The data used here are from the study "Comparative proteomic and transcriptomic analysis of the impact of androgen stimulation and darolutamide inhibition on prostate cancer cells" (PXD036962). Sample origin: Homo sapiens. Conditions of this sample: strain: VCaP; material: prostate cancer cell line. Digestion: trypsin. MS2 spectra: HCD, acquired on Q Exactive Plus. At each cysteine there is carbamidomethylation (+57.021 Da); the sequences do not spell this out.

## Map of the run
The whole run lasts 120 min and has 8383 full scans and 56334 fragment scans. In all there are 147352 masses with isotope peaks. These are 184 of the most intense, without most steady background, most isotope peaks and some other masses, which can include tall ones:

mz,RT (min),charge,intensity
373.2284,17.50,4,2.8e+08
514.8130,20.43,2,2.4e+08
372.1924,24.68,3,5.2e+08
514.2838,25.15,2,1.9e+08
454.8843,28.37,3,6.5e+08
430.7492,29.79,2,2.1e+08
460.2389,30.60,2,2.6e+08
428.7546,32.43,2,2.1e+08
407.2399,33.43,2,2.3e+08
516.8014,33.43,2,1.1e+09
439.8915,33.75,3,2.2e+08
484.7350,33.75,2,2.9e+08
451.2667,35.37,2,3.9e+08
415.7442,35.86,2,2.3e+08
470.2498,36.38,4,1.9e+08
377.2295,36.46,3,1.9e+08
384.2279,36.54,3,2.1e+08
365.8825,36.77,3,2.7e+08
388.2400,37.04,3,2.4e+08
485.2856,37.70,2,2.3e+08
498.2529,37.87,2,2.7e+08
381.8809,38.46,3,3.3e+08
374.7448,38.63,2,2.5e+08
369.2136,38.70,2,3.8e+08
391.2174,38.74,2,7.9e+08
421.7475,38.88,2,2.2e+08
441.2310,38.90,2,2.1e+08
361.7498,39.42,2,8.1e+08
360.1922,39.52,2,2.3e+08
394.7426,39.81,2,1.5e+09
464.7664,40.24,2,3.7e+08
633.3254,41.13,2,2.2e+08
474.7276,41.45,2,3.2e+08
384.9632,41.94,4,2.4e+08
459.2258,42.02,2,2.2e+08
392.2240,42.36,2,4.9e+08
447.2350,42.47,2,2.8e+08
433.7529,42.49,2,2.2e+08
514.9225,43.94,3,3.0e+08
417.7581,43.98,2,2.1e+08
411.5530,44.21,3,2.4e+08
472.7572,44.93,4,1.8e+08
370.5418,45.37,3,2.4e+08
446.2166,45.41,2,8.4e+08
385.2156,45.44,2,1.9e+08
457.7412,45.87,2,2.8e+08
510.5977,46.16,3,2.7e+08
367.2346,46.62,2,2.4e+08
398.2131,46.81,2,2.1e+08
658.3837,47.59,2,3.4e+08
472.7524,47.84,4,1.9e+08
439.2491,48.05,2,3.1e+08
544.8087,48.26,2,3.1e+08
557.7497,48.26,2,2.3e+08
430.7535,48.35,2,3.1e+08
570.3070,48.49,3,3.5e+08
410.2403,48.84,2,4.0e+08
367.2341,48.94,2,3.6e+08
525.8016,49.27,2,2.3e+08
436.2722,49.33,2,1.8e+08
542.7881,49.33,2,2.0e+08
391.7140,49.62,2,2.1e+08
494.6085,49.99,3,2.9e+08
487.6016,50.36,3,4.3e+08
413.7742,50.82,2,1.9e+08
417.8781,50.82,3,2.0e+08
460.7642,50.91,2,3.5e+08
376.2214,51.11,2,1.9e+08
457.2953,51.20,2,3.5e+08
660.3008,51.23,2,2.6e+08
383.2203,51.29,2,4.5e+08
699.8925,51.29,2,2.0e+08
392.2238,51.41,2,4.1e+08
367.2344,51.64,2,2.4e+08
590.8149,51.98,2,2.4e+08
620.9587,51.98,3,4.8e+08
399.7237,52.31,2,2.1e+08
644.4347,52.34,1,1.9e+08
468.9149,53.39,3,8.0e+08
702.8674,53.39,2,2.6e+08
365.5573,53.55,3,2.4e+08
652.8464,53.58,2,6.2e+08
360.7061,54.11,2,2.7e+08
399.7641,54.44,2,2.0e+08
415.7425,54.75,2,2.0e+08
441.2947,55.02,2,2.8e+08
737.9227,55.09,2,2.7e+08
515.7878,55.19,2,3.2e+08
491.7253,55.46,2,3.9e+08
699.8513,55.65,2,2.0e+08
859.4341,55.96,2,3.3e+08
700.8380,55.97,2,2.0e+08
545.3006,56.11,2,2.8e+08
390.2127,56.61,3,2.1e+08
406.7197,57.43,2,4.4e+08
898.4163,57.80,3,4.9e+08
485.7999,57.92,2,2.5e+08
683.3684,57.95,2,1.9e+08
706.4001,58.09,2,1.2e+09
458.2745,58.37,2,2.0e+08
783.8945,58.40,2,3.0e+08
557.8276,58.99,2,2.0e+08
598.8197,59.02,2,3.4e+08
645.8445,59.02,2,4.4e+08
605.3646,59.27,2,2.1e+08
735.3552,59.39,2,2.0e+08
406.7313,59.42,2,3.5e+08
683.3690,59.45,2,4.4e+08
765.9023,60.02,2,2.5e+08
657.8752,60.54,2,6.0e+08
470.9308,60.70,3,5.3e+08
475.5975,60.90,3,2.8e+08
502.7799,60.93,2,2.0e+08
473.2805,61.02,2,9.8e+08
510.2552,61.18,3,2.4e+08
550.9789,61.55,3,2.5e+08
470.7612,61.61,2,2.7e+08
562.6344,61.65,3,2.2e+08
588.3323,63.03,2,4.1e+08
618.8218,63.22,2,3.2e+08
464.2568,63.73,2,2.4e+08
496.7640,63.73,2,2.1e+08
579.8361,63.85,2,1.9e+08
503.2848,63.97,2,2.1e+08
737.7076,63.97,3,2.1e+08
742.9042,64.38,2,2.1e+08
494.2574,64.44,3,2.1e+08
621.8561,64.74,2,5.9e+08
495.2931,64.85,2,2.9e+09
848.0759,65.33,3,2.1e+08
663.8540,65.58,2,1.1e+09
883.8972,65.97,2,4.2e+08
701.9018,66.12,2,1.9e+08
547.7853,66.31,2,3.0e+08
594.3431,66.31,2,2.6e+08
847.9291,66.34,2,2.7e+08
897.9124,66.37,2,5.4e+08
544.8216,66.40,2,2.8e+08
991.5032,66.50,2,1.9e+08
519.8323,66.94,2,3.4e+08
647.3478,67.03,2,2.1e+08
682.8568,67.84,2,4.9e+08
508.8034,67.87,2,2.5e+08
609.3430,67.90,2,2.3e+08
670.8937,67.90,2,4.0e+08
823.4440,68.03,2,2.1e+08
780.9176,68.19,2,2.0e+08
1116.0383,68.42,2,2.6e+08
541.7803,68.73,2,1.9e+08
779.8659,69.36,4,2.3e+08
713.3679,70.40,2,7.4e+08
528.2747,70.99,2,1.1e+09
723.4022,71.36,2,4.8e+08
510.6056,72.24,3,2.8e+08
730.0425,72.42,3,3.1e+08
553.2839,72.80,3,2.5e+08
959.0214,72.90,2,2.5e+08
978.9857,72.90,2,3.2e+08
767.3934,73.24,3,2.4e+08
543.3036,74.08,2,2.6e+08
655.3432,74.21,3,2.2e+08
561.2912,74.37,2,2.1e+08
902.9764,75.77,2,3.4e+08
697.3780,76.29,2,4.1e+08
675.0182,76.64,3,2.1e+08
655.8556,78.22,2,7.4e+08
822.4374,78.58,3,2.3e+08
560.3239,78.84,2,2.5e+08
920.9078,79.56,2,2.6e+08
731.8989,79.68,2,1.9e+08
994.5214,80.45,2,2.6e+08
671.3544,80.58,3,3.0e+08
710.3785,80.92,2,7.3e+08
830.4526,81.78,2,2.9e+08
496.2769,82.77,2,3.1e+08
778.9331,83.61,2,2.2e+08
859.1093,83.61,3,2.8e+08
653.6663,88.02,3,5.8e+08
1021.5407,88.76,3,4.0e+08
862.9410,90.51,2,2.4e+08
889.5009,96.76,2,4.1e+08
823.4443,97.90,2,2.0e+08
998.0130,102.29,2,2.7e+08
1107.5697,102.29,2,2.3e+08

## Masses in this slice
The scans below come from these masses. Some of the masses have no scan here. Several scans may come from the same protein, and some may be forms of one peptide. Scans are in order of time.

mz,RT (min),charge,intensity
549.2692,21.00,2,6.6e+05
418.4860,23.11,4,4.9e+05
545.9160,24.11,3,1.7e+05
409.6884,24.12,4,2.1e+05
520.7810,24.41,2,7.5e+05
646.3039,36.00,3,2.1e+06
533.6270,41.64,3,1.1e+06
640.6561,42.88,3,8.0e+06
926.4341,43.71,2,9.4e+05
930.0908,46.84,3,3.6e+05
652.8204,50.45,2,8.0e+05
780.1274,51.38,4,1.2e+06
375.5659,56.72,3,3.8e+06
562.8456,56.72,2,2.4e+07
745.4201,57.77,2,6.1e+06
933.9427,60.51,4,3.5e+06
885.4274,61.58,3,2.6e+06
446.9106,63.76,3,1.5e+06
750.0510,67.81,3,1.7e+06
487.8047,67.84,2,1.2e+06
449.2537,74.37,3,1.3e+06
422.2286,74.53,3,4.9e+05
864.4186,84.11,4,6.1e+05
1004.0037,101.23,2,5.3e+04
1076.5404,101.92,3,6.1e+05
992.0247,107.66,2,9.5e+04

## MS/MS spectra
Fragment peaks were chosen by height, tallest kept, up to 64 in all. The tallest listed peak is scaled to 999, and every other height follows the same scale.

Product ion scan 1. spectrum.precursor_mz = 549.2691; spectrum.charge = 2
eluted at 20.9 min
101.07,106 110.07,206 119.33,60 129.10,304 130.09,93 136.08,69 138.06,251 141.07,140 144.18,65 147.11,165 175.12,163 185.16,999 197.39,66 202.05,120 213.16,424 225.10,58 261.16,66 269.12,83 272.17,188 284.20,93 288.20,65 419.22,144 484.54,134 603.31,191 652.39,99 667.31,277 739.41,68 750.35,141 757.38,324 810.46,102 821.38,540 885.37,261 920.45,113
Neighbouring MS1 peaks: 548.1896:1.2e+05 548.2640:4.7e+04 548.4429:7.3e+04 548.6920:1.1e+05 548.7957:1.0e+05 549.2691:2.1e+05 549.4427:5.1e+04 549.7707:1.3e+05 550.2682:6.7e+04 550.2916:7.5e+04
Leading candidate: LVAM[+15.9949]TM[+15.9949]GSGAK
Posterior probability: 0.99
Labelled peaks:
129.10: y(1)-H2O
130.09: y(1)-NH3
147.11: y(1)
185.16: a(2)
213.16: b(2)
284.20: b(3)
419.22: y(5)
603.31: y(7)-CH4SO
667.31: y(7)
750.35: y(8)-CH4SO
821.38: y(9)-CH4SO
885.37: y(9)
920.45: y(10)-CH4SO

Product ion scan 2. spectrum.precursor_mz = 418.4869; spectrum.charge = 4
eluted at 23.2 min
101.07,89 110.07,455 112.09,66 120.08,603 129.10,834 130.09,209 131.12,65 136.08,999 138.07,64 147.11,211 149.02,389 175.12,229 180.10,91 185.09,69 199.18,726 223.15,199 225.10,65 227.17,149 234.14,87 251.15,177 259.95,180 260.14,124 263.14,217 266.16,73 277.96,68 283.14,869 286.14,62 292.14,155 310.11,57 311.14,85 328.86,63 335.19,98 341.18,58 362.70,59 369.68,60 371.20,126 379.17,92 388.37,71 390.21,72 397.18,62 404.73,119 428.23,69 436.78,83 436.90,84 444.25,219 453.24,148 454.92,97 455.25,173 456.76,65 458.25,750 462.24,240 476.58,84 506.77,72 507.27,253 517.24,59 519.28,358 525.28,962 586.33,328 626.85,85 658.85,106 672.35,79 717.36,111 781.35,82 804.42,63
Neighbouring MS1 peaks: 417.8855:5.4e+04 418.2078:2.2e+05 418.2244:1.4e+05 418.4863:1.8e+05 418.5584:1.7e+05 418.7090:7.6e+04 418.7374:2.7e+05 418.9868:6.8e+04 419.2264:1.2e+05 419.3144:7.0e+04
Leading candidate: LIQTM[+15.9949]RPPAKPSTSK
Posterior probability: 0.99
Labelled peaks:
101.07: imm Q
112.09: imm R-NH3
129.10: y(1)-H2O
130.09: y(1)-NH3
147.11: y(1)
199.18: a(2)
227.17: b(2)
234.14: y(2)
260.14: y(5)^2+
335.19: y(3)
371.20: b(6)-H2O^2+
390.21: y(14)^4+
456.76: y(9)^2+
519.28: y(5)
626.85: y(12)-CH4SO^2+
658.85: y(12)^2+

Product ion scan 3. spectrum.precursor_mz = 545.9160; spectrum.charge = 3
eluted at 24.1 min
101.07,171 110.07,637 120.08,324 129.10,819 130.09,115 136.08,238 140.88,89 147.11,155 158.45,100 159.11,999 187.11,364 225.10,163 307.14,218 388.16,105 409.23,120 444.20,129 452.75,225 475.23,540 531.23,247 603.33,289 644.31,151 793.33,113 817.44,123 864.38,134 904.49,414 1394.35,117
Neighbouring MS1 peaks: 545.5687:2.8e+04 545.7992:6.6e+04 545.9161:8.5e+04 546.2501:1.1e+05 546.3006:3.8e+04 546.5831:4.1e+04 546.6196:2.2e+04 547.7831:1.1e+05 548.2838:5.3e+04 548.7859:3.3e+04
Leading candidate: FYHSNSGAQLSHCK
Posterior probability: 0.99
Labelled peaks:
101.07: imm Q
110.07: imm H
120.08: imm F
129.10: y(1)-H2O
130.09: y(1)-NH3
136.08: imm Y
147.11: y(1)
307.14: y(2)
388.16: b(7)-H2O^2+
444.20: y(3)
531.23: y(4)
793.33: b(7)

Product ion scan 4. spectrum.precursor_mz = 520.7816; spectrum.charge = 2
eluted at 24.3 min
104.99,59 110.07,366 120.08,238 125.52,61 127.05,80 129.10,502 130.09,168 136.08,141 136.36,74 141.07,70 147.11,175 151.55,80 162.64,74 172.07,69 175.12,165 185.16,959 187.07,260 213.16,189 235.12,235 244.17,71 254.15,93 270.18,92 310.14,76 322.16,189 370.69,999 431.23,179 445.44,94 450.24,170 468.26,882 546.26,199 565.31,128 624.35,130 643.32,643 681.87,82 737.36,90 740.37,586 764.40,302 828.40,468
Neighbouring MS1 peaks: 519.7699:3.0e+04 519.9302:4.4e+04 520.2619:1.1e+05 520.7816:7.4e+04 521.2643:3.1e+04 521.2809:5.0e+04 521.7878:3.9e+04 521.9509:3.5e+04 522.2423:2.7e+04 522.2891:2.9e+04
Leading candidate: VIGM[+15.9949]GVPHSK
Posterior probability: 0.99
Labelled peaks:
110.07: imm H
129.10: y(1)-H2O
130.09: y(1)-NH3
147.11: y(1)
185.16: a(2)
213.16: b(2)
254.15: int GVP
270.18: b(3)
450.24: y(4)-H2O
468.26: y(4)
624.35: y(6)
828.40: y(8)

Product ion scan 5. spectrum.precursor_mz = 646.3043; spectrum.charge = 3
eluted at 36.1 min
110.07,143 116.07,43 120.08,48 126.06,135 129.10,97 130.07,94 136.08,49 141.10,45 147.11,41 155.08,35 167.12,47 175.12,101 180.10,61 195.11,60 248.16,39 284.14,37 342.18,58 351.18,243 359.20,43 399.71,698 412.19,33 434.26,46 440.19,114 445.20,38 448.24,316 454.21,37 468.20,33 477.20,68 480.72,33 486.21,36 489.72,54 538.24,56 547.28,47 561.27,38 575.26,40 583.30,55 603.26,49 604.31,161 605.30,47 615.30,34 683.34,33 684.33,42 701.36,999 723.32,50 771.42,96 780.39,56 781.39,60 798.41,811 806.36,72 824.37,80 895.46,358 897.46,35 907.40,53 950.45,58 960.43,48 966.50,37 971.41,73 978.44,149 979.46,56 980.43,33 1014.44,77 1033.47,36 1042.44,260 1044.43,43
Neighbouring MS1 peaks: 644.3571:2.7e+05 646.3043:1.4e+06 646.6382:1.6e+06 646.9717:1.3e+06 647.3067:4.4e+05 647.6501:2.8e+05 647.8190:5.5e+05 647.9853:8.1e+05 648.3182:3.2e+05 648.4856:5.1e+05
Leading candidate: GTGSHPWTM[+15.9949]APPPGSTPSR
Posterior probability: 0.99
Labelled peaks:
110.07: imm H
155.08: int PG
167.12: int PP-CO
175.12: y(1)
195.11: int PP
284.14: int PW
342.18: y(3)-NH3
351.18: y(7)^2+
359.20: y(3)
399.71: y(8)^2+
412.19: a(5)
440.19: b(5)
448.24: y(9)^2+
477.20: b(9)-H2O^2+
486.21: b(9)^2+
547.28: y(5)
604.31: y(6)
683.34: y(7)-H2O
684.33: y(7)-NH3
701.36: y(7)
723.32: b(7)
780.39: y(8)-H2O
781.39: y(8)-NH3
798.41: y(8)
806.36: b(8)-H2O
824.37: b(8)
895.46: y(9)
907.40: b(9)-CH4SO
966.50: y(10)
971.41: b(9)
978.44: b(10)-CH4SO
1014.44: a(10)
1042.44: b(10)

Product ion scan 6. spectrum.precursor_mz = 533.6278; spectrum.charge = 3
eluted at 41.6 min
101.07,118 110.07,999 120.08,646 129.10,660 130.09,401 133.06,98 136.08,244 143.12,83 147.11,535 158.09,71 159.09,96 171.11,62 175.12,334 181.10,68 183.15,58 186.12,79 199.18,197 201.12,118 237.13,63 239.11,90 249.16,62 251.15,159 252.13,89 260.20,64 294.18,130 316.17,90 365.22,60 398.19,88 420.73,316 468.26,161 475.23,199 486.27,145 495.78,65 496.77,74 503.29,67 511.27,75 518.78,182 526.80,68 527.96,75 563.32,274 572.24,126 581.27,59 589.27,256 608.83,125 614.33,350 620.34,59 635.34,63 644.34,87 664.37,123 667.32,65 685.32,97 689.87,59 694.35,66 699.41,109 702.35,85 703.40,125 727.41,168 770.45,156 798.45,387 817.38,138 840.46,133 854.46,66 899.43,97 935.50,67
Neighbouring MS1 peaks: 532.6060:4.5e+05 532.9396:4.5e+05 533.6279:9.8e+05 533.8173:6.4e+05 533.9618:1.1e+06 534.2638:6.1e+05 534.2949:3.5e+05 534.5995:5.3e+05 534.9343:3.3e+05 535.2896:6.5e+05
Leading candidate: RLSEQLAHTPTAFK
Posterior probability: 0.99
Labelled peaks:
101.07: imm Q
110.07: imm H
120.08: imm F
129.10: y(1)-H2O
130.09: y(1)-NH3
147.11: y(1)
201.12: int LS
239.11: int HT
294.18: y(2)
365.22: y(3)
468.26: b(8)^2+
486.27: b(4)
518.78: b(9)^2+
527.96: prec-NH3^3+
563.32: y(5)
608.83: b(11)-H2O^2+
614.33: b(5)
644.34: b(12)-H2O^2+
664.37: y(6)
699.41: a(6)
727.41: b(6)
770.45: a(7)
798.45: b(7)
935.50: b(8)
Looks chimeric with: LHM[+15.9949]LSSVDLNGQDR/3 at m/z 534.26, with y(1) 175.12, b(2) 251.15, b(3) 398.19, y(4) 475.23, b(4) 511.27, y(5) 589.27, y(6) 702.35, y(7) 817.38, b(8) 899.43

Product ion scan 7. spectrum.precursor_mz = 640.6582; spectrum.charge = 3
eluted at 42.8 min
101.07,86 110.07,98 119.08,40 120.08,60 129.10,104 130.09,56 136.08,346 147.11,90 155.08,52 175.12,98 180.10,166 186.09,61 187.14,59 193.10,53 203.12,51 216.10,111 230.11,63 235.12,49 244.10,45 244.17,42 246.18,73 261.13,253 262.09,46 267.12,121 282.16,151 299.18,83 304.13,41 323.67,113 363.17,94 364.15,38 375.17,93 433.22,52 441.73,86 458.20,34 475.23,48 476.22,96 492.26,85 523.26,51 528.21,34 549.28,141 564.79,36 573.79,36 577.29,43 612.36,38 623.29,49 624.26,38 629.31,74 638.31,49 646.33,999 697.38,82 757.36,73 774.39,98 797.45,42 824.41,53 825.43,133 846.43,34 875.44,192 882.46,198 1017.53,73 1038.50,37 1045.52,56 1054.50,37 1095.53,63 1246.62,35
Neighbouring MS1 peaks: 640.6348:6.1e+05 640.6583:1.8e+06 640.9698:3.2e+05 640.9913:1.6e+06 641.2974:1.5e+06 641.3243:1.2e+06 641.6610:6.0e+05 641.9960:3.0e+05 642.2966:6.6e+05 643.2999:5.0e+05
Leading candidate: no peptide assigned

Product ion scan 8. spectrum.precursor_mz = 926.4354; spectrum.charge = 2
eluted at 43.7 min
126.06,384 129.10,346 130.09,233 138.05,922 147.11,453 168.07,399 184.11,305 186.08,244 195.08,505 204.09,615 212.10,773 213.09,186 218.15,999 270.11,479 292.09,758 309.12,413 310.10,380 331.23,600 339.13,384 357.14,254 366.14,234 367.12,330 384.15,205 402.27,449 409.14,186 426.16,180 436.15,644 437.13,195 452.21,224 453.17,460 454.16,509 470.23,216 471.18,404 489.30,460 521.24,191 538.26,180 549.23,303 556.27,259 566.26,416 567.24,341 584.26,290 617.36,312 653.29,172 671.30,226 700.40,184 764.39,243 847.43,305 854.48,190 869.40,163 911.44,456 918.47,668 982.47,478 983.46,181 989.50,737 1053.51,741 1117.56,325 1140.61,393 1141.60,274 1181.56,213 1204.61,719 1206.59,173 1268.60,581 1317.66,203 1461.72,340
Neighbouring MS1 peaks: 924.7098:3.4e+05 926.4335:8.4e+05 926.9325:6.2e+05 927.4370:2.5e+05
Leading candidate: NPDGSLSQAAM[+15.9949]M[+15.9949]QSALAK
Posterior probability: 0.99
Labelled peaks:
129.10: y(1)-H2O
130.09: y(1)-NH3
147.11: y(1)
184.11: a(2)
195.08: b(2)-NH3
212.10: b(2)
213.09: int PD
218.15: y(2)
270.11: int PDG
309.12: b(3)-H2O
310.10: b(3)-NH3
331.23: y(3)
357.14: int PDGS
366.14: b(4)-H2O
367.12: b(4)-NH3
384.15: b(4)
402.27: y(4)
453.17: b(5)-H2O
454.16: b(5)-NH3
470.23: int PDGSL
471.18: b(5)
489.30: y(5)
556.27: a(6)
566.26: b(6)-H2O
567.24: b(6)-NH3
584.26: b(6)
617.36: y(6)
653.29: b(7)-H2O
671.30: b(7)
700.40: y(7)-CH4SO
764.39: y(7)
847.43: y(8)-CH4SO
869.40: y(17)^2+
911.44: y(8)
918.47: y(9)-CH4SO
982.47: y(9)
989.50: y(10)-CH4SO
1053.51: y(10)
1181.56: y(11)
1204.61: y(12)-CH4SO
1268.60: y(12)

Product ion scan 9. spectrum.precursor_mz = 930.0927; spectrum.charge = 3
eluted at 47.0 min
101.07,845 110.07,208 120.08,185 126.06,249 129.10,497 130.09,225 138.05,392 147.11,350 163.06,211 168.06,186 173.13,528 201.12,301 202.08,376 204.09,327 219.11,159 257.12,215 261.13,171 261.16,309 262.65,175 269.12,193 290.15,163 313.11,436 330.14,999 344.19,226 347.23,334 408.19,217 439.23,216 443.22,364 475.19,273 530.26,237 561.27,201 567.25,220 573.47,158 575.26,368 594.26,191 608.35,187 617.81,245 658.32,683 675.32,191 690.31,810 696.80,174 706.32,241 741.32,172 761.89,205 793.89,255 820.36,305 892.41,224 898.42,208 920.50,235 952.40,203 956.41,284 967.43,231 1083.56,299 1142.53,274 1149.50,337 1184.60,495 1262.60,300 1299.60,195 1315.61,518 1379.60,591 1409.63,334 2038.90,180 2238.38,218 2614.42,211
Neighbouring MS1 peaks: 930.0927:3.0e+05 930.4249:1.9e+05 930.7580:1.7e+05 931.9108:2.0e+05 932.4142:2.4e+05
Leading candidate: SNQLFNGHGGHIM[+15.9949]PPTQSQFGEM[+15.9949]GGK
Posterior probability: 0.99
Labelled peaks:
101.07: imm Q
110.07: imm H
120.08: imm F
129.10: y(1)-H2O
130.09: y(1)-NH3
147.11: y(1)
202.08: b(2)
261.16: y(3)
269.12: y(5)^2+
313.11: b(3)-NH3
330.14: b(3)
344.19: y(4)-CH4SO
408.19: y(4)
443.22: b(4)
530.26: y(6)-CH4SO
575.26: b(11)^2+
594.26: y(6)
658.32: y(13)-CH4SO^2+
690.31: y(13)^2+
696.80: b(13)-NH3^2+
741.32: y(7)
892.41: y(9)-CH4SO
898.42: b(8)
956.41: y(9)
1149.50: b(11)
1262.60: b(12)
1379.60: y(13)
1409.63: b(13)

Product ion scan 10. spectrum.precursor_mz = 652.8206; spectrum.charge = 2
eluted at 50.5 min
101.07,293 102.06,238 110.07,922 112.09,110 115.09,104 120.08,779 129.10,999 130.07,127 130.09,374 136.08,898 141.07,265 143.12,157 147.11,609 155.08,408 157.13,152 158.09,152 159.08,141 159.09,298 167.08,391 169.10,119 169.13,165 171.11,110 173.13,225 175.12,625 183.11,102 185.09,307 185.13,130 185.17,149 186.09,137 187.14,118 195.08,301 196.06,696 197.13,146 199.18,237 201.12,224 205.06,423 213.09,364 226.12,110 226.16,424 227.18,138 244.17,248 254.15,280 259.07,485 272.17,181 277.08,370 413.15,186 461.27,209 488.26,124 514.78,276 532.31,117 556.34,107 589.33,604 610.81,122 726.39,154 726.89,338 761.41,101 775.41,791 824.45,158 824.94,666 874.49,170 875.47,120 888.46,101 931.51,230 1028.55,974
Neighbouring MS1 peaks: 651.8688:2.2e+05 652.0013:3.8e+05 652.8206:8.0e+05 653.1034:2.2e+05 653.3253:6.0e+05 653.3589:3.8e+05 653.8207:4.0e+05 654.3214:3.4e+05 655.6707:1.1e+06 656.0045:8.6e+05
Leading candidate: EM[+15.9949]PGVWGAGGSLK
Posterior probability: 0.99
Labelled peaks:
102.06: a(1)
129.10: y(1)-H2O
130.09: y(1)-NH3
147.11: y(1)
159.09: imm W
186.09: int GAG
213.09: b(2)-CH4SO
254.15: int PGV
259.07: b(2)-H2O
277.08: b(2)
413.15: b(4)-H2O
461.27: y(5)
514.78: y(11)^2+
532.31: y(6)
589.33: y(7)
775.41: y(8)
874.49: y(9)
931.51: y(10)
1028.55: y(11)

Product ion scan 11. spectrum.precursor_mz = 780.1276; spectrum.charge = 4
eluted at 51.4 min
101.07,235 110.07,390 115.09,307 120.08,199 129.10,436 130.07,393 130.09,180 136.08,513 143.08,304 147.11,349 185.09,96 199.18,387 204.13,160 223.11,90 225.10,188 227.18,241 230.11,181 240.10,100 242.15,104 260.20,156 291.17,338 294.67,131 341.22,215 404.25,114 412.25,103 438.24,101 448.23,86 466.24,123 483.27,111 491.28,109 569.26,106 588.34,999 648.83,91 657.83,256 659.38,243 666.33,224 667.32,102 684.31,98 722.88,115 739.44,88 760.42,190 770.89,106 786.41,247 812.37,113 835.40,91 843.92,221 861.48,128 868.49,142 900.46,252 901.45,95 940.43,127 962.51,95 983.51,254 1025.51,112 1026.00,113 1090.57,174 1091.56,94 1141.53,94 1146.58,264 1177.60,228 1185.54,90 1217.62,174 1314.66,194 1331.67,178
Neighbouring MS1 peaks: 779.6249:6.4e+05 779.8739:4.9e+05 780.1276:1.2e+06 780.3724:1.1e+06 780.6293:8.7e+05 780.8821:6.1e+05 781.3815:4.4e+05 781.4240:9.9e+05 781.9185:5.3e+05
Leading candidate: AAVSHW[+31.9898]QQQSYLDSGIHSGATTTAPSLSGK
Posterior probability: 0.90
Labelled peaks:
101.07: imm Q
110.07: imm H
115.09: a(2)
129.10: y(1)-H2O
130.09: y(1)-NH3
136.08: imm Y
143.08: b(2)
147.11: y(1)
185.09: int PS
204.13: y(2)
225.10: int SH
230.11: int GAT
242.15: b(3)
291.17: y(3)
294.67: y(6)^2+
404.25: y(4)
438.24: a(5)
448.23: b(5)-H2O
466.24: b(5)
491.28: y(5)
569.26: b(10)-H2O^2+
588.34: y(6)
648.83: y(14)-H2O^2+
657.83: y(14)^2+
659.38: y(7)
684.31: b(6)
760.42: y(8)
786.41: y(17)^2+
812.37: b(7)
835.40: y(18)-NH3^2+
843.92: y(18)^2+
861.48: y(9)
900.46: y(19)^2+
940.43: b(8)
962.51: y(10)
1025.51: y(21)^2+
1090.57: y(12)
1177.60: y(13)
1314.66: y(14)

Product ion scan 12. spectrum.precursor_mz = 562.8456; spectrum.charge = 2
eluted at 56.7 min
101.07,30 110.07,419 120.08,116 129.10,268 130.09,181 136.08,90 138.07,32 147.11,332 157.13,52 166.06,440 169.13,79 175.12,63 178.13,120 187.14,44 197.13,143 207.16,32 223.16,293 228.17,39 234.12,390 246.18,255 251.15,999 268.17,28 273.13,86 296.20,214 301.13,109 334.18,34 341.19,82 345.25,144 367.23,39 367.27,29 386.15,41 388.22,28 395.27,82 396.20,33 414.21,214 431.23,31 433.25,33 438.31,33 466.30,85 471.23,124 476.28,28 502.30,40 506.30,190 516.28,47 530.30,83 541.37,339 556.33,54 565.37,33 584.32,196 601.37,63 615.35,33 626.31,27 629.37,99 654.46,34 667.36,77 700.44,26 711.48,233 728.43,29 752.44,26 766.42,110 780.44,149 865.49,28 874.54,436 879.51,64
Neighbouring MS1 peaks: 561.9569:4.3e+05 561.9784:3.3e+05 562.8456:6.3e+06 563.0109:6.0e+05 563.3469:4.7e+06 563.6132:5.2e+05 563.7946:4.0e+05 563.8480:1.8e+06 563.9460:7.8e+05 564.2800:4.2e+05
Leading candidate: LHYGLPVVVK
Posterior probability: 0.99
Labelled peaks:
110.07: imm H
129.10: y(1)-H2O
130.09: y(1)-NH3
136.08: imm Y
147.11: y(1)
169.13: int PV-CO
197.13: int PV
223.16: a(2)
228.17: y(2)-H2O
246.18: y(2)
251.15: b(2)
268.17: int GLP
273.13: int HY-CO
296.20: int PVV
301.13: int HY
334.18: int YGL
341.19: b(6)^2+
345.25: y(3)
367.23: int GLPV
395.27: int PVVV
396.20: b(3)-H2O
414.21: b(3)
431.23: int YGLP
471.23: b(4)
506.30: y(9)^2+
541.37: y(5)
556.33: a(5)
584.32: b(5)
654.46: y(6)
711.48: y(7)
752.44: a(7)
780.44: b(7)
874.54: y(8)
879.51: b(8)

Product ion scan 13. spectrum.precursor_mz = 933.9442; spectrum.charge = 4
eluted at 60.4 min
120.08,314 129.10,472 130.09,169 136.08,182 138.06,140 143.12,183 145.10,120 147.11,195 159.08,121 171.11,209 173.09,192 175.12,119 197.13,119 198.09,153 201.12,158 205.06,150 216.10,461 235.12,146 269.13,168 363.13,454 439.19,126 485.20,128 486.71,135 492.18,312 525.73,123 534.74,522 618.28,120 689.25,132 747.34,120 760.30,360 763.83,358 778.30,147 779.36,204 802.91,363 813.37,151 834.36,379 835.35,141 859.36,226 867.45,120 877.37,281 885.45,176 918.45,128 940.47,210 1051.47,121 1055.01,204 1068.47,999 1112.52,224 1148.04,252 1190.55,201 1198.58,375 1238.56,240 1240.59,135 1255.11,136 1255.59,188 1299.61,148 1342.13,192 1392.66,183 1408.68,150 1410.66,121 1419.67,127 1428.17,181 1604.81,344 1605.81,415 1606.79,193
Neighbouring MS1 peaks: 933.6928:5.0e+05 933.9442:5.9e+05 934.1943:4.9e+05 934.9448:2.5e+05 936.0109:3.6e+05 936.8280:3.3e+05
Leading candidate: unassigned
Several fragments fit a peptide of similar m/z: TGGM[+15.9949]EGGTAVATSSLTADNDFKPVGIGLPHSENNQDK/4 at m/z 933.69, with y(1) 147.11, b(2) 159.08, b(3) 216.10, b(4) 363.13, b(5) 492.18, b(9) 778.30, y(7) 834.36, b(10) 877.37, y(9) 1068.47, y(13) 1408.68, y(15) 1604.81

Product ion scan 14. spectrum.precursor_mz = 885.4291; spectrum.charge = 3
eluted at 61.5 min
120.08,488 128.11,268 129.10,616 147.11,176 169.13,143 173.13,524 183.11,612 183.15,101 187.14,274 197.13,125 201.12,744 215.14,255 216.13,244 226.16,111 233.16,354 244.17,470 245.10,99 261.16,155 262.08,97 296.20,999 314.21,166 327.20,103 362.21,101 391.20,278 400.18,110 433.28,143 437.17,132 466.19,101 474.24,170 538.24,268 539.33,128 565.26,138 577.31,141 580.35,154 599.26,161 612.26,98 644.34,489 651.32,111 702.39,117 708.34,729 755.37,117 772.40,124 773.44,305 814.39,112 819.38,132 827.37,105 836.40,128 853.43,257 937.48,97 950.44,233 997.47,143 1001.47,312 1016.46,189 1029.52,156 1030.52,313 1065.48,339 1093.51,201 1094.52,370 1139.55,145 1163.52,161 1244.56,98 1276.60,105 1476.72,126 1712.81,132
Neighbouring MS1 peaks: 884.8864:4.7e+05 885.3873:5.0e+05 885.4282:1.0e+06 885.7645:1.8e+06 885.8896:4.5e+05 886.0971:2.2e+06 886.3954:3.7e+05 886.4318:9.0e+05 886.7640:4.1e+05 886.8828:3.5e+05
Leading candidate: VTLFSDSKPLGSEDIDNQGLM[+15.9949]M[+15.9949]PK
Posterior probability: 0.99
Labelled peaks:
120.08: imm F
129.10: y(1)-H2O
147.11: y(1)
173.13: a(2)
183.11: b(2)-H2O
187.14: int TL-CO
197.13: int TL-H2O
201.12: b(2)
215.14: int TL
216.13: int SK
226.16: y(2)-H2O
233.16: int LF-CO
244.17: y(2)
245.10: int M[+15.9949]P
261.16: int LF
296.20: b(3)-H2O
314.21: b(3)
327.20: y(3)-CH4SO
362.21: int TLF
391.20: y(3)
437.17: int FSDS
474.24: y(4)-CH4SO
538.24: y(4)
599.26: int PLGSED
644.34: y(6)-CH4SO
651.32: y(5)
708.34: y(6)
772.40: y(7)-CH4SO
819.38: y(7)-NH3
836.40: y(7)
950.44: y(8)
1001.47: y(9)-CH4SO
1065.48: y(9)
1476.72: b(14)
1712.81: y(16)-CH4SO

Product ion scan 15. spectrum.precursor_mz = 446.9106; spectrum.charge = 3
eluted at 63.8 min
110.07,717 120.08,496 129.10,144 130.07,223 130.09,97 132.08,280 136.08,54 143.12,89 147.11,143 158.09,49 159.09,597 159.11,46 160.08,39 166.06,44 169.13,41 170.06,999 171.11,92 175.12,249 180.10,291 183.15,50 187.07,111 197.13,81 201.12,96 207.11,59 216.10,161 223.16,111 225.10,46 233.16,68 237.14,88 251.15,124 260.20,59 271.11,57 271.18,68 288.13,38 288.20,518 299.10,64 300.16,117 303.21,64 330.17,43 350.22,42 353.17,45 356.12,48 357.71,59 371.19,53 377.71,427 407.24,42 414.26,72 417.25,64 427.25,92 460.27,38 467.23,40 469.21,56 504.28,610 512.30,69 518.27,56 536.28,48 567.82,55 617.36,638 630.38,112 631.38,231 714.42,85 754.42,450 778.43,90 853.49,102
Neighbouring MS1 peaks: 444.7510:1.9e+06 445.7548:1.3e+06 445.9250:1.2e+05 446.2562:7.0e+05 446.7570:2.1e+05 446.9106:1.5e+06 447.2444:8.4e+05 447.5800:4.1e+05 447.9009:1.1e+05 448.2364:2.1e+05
Leading candidate: WEGLVHISELR
Posterior probability: 0.99
Labelled peaks:
110.07: imm H
143.12: int GL-CO
158.09: y(1)-NH3
159.09: imm W
171.11: int GL
175.12: y(1)
187.07: int EG
201.12: int IS
223.16: int HI-CO
237.14: int VH
251.15: int HI
271.18: y(2)-NH3
288.13: a(2)
288.20: y(2)
300.16: int EGL
330.17: int ISE
350.22: int LVH
377.71: y(6)^2+
407.24: int GLVH
417.25: y(3)
427.25: y(7)^2+
467.23: int HISE
504.28: y(4)
512.30: y(9)^2+
567.82: y(10)-H2O^2+
617.36: y(5)
754.42: y(6)
853.49: y(7)

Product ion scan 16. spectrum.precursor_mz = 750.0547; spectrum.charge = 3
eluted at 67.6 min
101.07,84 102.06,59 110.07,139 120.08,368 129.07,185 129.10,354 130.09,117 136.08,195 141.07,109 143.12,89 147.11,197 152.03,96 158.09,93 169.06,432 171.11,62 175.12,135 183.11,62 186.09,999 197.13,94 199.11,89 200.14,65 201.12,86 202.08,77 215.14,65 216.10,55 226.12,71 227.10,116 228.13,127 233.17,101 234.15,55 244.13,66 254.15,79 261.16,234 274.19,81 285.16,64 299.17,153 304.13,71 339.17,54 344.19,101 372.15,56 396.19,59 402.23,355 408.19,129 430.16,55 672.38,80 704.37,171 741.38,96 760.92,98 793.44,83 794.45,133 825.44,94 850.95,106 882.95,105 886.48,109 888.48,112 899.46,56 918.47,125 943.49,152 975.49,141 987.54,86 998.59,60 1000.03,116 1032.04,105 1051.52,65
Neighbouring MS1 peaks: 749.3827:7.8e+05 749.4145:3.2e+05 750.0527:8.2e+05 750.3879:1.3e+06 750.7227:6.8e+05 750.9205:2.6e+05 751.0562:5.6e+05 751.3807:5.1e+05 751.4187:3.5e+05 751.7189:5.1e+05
Leading candidate: GQLNADEISLRPAQSFLM[+15.9949]NK
Posterior probability: 0.99
Labelled peaks:
101.07: imm Q
102.06: imm E
120.08: imm F
129.10: y(1)-H2O
130.09: y(1)-NH3
147.11: y(1)
158.09: a(2)
169.06: b(2)-NH3
183.11: int IS-H2O
186.09: b(2)
200.14: int LN-CO
201.12: int IS
216.10: int QS
228.13: int LN
244.13: y(2)-NH3
261.16: y(2)
299.17: b(3)
344.19: y(3)-CH4SO
396.19: b(4)-NH3
408.19: y(3)
430.16: int NADE
672.38: y(12)-CH4SO^2+
704.37: y(12)^2+
760.92: y(13)^2+
793.44: y(14)-CH4SO^2+
825.44: y(14)^2+
850.95: y(15)-CH4SO^2+
882.95: y(15)^2+
886.48: y(16)-CH4SO^2+
918.47: y(16)^2+
943.49: y(17)-CH4SO^2+
975.49: y(17)^2+
1000.03: y(18)-CH4SO^2+
1032.04: y(18)^2+
1051.52: y(9)

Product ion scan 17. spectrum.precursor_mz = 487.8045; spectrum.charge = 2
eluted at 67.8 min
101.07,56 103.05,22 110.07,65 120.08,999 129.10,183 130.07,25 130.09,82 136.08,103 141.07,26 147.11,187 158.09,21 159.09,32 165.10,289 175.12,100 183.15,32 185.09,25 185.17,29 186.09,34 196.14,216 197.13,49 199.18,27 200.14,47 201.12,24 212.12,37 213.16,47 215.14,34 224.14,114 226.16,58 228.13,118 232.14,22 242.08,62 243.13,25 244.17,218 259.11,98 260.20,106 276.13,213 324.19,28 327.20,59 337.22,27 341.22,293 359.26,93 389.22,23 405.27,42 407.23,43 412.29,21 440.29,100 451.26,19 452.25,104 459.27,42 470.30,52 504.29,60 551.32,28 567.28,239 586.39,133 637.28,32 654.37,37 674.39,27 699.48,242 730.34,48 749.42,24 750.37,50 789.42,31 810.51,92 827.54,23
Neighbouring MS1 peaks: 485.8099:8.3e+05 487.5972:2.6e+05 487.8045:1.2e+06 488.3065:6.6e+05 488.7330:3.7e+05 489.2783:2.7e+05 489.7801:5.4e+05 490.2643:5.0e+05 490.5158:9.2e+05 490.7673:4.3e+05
Leading candidate: FQIVQVLK
Posterior probability: 0.99
Labelled peaks:
101.07: imm Q
120.08: imm F
129.10: y(1)-H2O
130.09: y(1)-NH3
147.11: y(1)
185.17: int IV-CO
200.14: int VQ-CO
213.16: int IV
228.13: int VQ
244.17: y(4)^2+
259.11: b(2)-NH3
260.20: y(2)
276.13: b(2)
327.20: int VQV
341.22: int QIV
359.26: y(3)
389.22: b(3)
440.29: int IVQV
470.30: y(4)-NH3
586.39: y(5)
699.48: y(6)
810.51: y(7)-NH3
827.54: y(7)

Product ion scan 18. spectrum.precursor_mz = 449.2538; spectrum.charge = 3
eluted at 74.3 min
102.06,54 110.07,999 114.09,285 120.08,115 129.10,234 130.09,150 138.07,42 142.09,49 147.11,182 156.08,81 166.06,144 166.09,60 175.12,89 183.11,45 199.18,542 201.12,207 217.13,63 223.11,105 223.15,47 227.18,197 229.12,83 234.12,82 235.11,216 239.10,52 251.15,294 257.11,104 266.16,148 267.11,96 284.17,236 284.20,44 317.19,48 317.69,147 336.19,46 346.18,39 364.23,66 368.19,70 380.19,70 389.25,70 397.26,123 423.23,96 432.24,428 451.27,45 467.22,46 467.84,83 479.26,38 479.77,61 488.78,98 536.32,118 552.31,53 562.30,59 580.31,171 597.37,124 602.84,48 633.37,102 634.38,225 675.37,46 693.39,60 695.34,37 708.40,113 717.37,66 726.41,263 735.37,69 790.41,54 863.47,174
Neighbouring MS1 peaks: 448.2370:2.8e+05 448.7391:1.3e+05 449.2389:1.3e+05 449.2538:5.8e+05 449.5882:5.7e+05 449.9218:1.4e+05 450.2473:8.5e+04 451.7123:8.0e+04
Leading candidate: [+27.9949]-LDLIHESILHK
Posterior probability: 0.85
Labelled peaks:
102.06: imm E
110.07: imm H
114.09: a(1)
129.10: y(1)-H2O
130.09: y(1)-NH3
142.09: b(1)
147.11: y(1)
183.11: int SI-H2O
199.18: int LI-CO
201.12: int SI
223.15: int IH-CO
227.18: int LI
229.12: a(2)
239.10: b(2)-H2O
251.15: int IH
257.11: b(2)
266.16: y(2)-H2O
267.11: int HE
284.17: y(2)
364.23: int LIH
380.19: int IHE
397.26: y(3)
423.23: y(7)-H2O^2+
432.24: y(7)^2+
451.27: int SILH
467.22: int IHES
479.26: int DLIH
479.77: y(8)-H2O^2+
488.78: y(8)^2+
536.32: y(9)-H2O^2+
597.37: y(5)
602.84: y(10)^2+
708.40: y(6)-H2O
726.41: y(6)
863.47: y(7)

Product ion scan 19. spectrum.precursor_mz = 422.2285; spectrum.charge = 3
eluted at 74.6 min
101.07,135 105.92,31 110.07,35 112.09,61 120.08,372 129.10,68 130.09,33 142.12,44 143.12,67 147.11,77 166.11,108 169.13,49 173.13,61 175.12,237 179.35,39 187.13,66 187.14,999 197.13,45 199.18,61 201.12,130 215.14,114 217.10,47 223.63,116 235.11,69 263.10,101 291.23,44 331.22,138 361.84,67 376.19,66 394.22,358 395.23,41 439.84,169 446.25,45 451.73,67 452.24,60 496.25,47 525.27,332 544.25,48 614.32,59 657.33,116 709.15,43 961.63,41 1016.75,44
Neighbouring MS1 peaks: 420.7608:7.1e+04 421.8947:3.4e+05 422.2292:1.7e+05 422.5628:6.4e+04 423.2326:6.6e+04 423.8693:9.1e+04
Leading candidate: TLFDILDDRR isolated at M+1
Posterior probability: 0.99
Labelled peaks:
112.09: imm R-NH3
120.08: imm F
166.11: y(2)^2+
175.12: y(1)
187.14: a(2)
197.13: b(2)-H2O
215.14: b(2)
223.63: y(3)^2+
235.11: int FD-CO
263.10: int FD
331.22: y(2)
376.19: int LFD
394.22: y(6)^2+
446.25: y(3)
451.73: y(7)^2+
525.27: y(8)^2+
544.25: y(4)-NH3
657.33: y(5)-NH3

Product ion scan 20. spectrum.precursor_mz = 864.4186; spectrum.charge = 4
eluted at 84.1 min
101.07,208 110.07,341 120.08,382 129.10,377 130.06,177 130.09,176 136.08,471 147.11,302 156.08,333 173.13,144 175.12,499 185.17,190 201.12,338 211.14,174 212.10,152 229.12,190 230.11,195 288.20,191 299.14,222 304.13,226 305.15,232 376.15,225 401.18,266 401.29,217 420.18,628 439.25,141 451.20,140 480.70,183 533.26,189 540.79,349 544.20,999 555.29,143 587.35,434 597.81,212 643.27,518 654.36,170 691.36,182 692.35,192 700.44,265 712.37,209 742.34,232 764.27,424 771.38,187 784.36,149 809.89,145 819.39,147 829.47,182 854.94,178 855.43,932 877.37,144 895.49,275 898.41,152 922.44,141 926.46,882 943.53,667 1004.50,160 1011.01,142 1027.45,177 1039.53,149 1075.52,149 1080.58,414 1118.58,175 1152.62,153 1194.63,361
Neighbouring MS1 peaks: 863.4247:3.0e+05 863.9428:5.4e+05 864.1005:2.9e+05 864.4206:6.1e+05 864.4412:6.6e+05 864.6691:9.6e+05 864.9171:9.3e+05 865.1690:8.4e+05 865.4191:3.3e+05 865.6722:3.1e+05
Leading candidate: M[+15.9949]EDGSLDITQSIEDDPLLDAQLLPHHSLQAH
Posterior probability: 0.90
Labelled peaks:
101.07: imm Q
110.07: imm H
156.08: y(1)
555.29: y(5)
692.35: y(6)
764.27: b(7)
877.37: b(8)
895.49: y(16)^2+
926.46: y(8)
1039.53: y(9)
1152.62: y(10)

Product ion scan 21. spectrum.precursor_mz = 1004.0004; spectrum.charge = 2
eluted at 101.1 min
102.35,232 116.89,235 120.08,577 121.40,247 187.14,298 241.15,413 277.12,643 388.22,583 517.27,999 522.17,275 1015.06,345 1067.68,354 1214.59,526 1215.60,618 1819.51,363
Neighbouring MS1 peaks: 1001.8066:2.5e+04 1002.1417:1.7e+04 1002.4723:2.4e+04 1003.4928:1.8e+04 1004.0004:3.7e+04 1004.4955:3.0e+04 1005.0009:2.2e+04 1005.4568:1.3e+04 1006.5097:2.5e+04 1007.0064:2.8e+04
Leading candidate: [+27.9949]-VLFEYIPQNEDELELK
Posterior probability: 0.40
Labelled peaks:
120.08: imm F
241.15: b(2)
277.12: int FE
388.22: b(3)
517.27: b(4)
1214.59: y(10)
1215.60: y(10) M+1

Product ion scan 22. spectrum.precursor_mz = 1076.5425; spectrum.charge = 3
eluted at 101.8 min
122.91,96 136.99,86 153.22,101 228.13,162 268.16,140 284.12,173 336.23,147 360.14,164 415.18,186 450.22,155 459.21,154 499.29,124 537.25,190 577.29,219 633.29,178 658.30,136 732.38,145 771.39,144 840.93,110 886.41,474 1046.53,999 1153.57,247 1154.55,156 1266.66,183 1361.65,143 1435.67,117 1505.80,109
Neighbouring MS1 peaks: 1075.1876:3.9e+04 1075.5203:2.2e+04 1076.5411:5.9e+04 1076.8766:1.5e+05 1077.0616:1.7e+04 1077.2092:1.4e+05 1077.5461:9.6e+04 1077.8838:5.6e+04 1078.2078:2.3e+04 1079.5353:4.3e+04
Leading candidate: [+27.9949]-GHHVAQLDPLGILDADLDSSVPADIISSTDK
Posterior probability: 0.40
Labelled peaks:
268.16: int PLG
284.12: int PAD
360.14: b(3)
415.18: int LDAD
450.22: y(4)
459.21: b(4)
537.25: y(5)
577.29: b(11)^2+
658.30: b(6)
771.39: b(7)
886.41: b(8)
1046.53: y(10)
1153.57: b(11)
1266.66: b(12)

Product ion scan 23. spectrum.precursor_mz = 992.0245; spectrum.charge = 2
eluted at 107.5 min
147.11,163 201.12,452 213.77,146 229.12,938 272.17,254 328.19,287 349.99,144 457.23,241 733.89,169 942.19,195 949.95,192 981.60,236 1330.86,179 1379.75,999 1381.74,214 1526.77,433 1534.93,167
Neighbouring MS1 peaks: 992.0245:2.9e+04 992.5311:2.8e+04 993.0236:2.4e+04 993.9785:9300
Leading candidate: DLVEFPADDLELLLQPR
Posterior probability: 0.90
Labelled peaks:
201.12: a(2)
229.12: b(2)
272.17: y(2)
328.19: b(3)
457.23: b(4)
1379.75: y(12)

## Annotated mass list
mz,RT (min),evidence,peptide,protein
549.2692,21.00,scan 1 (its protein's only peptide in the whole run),LVAM[+15.9949]TM[+15.9949]GSGAK,TMEM98 (rests on one peptide)
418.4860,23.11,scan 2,LIQTM[+15.9949]RPPAKPSTSK,DHX8
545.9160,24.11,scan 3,FYHSNSGAQLSHCK,CIZ1
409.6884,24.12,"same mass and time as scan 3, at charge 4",FYHSNSGAQLSHCK,CIZ1
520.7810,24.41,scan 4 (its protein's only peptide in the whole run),VIGM[+15.9949]GVPHSK,SLC25A46 (rests on one peptide)
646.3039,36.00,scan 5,GTGSHPWTM[+15.9949]APPPGSTPSR,MSI1
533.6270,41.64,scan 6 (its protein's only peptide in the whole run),RLSEQLAHTPTAFK,PI4KB (rests on one peptide)
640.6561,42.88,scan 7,unknown,-
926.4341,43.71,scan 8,NPDGSLSQAAM[+15.9949]M[+15.9949]QSALAK,DHX8
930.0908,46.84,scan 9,SNQLFNGHGGHIM[+15.9949]PPTQSQFGEM[+15.9949]GGK,EIF4G2
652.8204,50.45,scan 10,EM[+15.9949]PGVWGAGGSLK,CIZ1
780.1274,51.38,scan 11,AAVSHW[+31.9898]QQQSYLDSGIHSGATTTAPSLSGK,CTNNB1
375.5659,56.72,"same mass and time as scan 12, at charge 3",LHYGLPVVVK,CTNNB1
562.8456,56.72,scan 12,LHYGLPVVVK,CTNNB1
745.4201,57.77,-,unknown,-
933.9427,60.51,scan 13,unknown,-
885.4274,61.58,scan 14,VTLFSDSKPLGSEDIDNQGLM[+15.9949]M[+15.9949]PK,BMS1
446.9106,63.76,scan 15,WEGLVHISELR,DHX8
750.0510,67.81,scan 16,GQLNADEISLRPAQSFLM[+15.9949]NK,EIF4G2
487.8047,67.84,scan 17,FQIVQVLK,LONP2
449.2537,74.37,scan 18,[+27.9949]-LDLIHESILHK,EIF4G2
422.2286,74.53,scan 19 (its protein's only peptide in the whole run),TLFDILDDRR isolated at M+1,SAPCD2 (rests on one peptide)
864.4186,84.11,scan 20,M[+15.9949]EDGSLDITQSIEDDPLLDAQLLPHHSLQAH,TMEM192
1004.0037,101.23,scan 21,[+27.9949]-VLFEYIPQNEDELELK (only a guess),"CD2AP, if the peptide is right"
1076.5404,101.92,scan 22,[+27.9949]-GHHVAQLDPLGILDADLDSSVPADIISSTDK (only a guess),"OGDH, if the peptide is right"
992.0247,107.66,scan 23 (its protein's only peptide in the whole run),DLVEFPADDLELLLQPR,DOCK6 (rests on one peptide)

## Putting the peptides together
- Scans 2, 8 and 15: 3 peptides of ATP-dependent RNA helicase DHX8 (DHX8, Q14562). These scans cover residues 88-102, 291-301 and 467-484 of its 1220 residues.
- Scans 3 and 10: 2 peptides of Cip1-interacting zinc finger protein (CIZ1, Q9ULV3). These scans cover residues 537-549 and 807-820 of its 898 residues.
- Scans 9, 16 and 18: 3 peptides of Eukaryotic translation initiation factor 4 gamma 2 (EIF4G2, P78344). These scans cover residues 220-230, 403-428 and 465-484 of its 907 residues.
- Scans 11 and 12: 2 peptides of Catenin beta-1 (CTNNB1, P35222). These scans cover residues 20-49 and 487-496 of its 781 residues.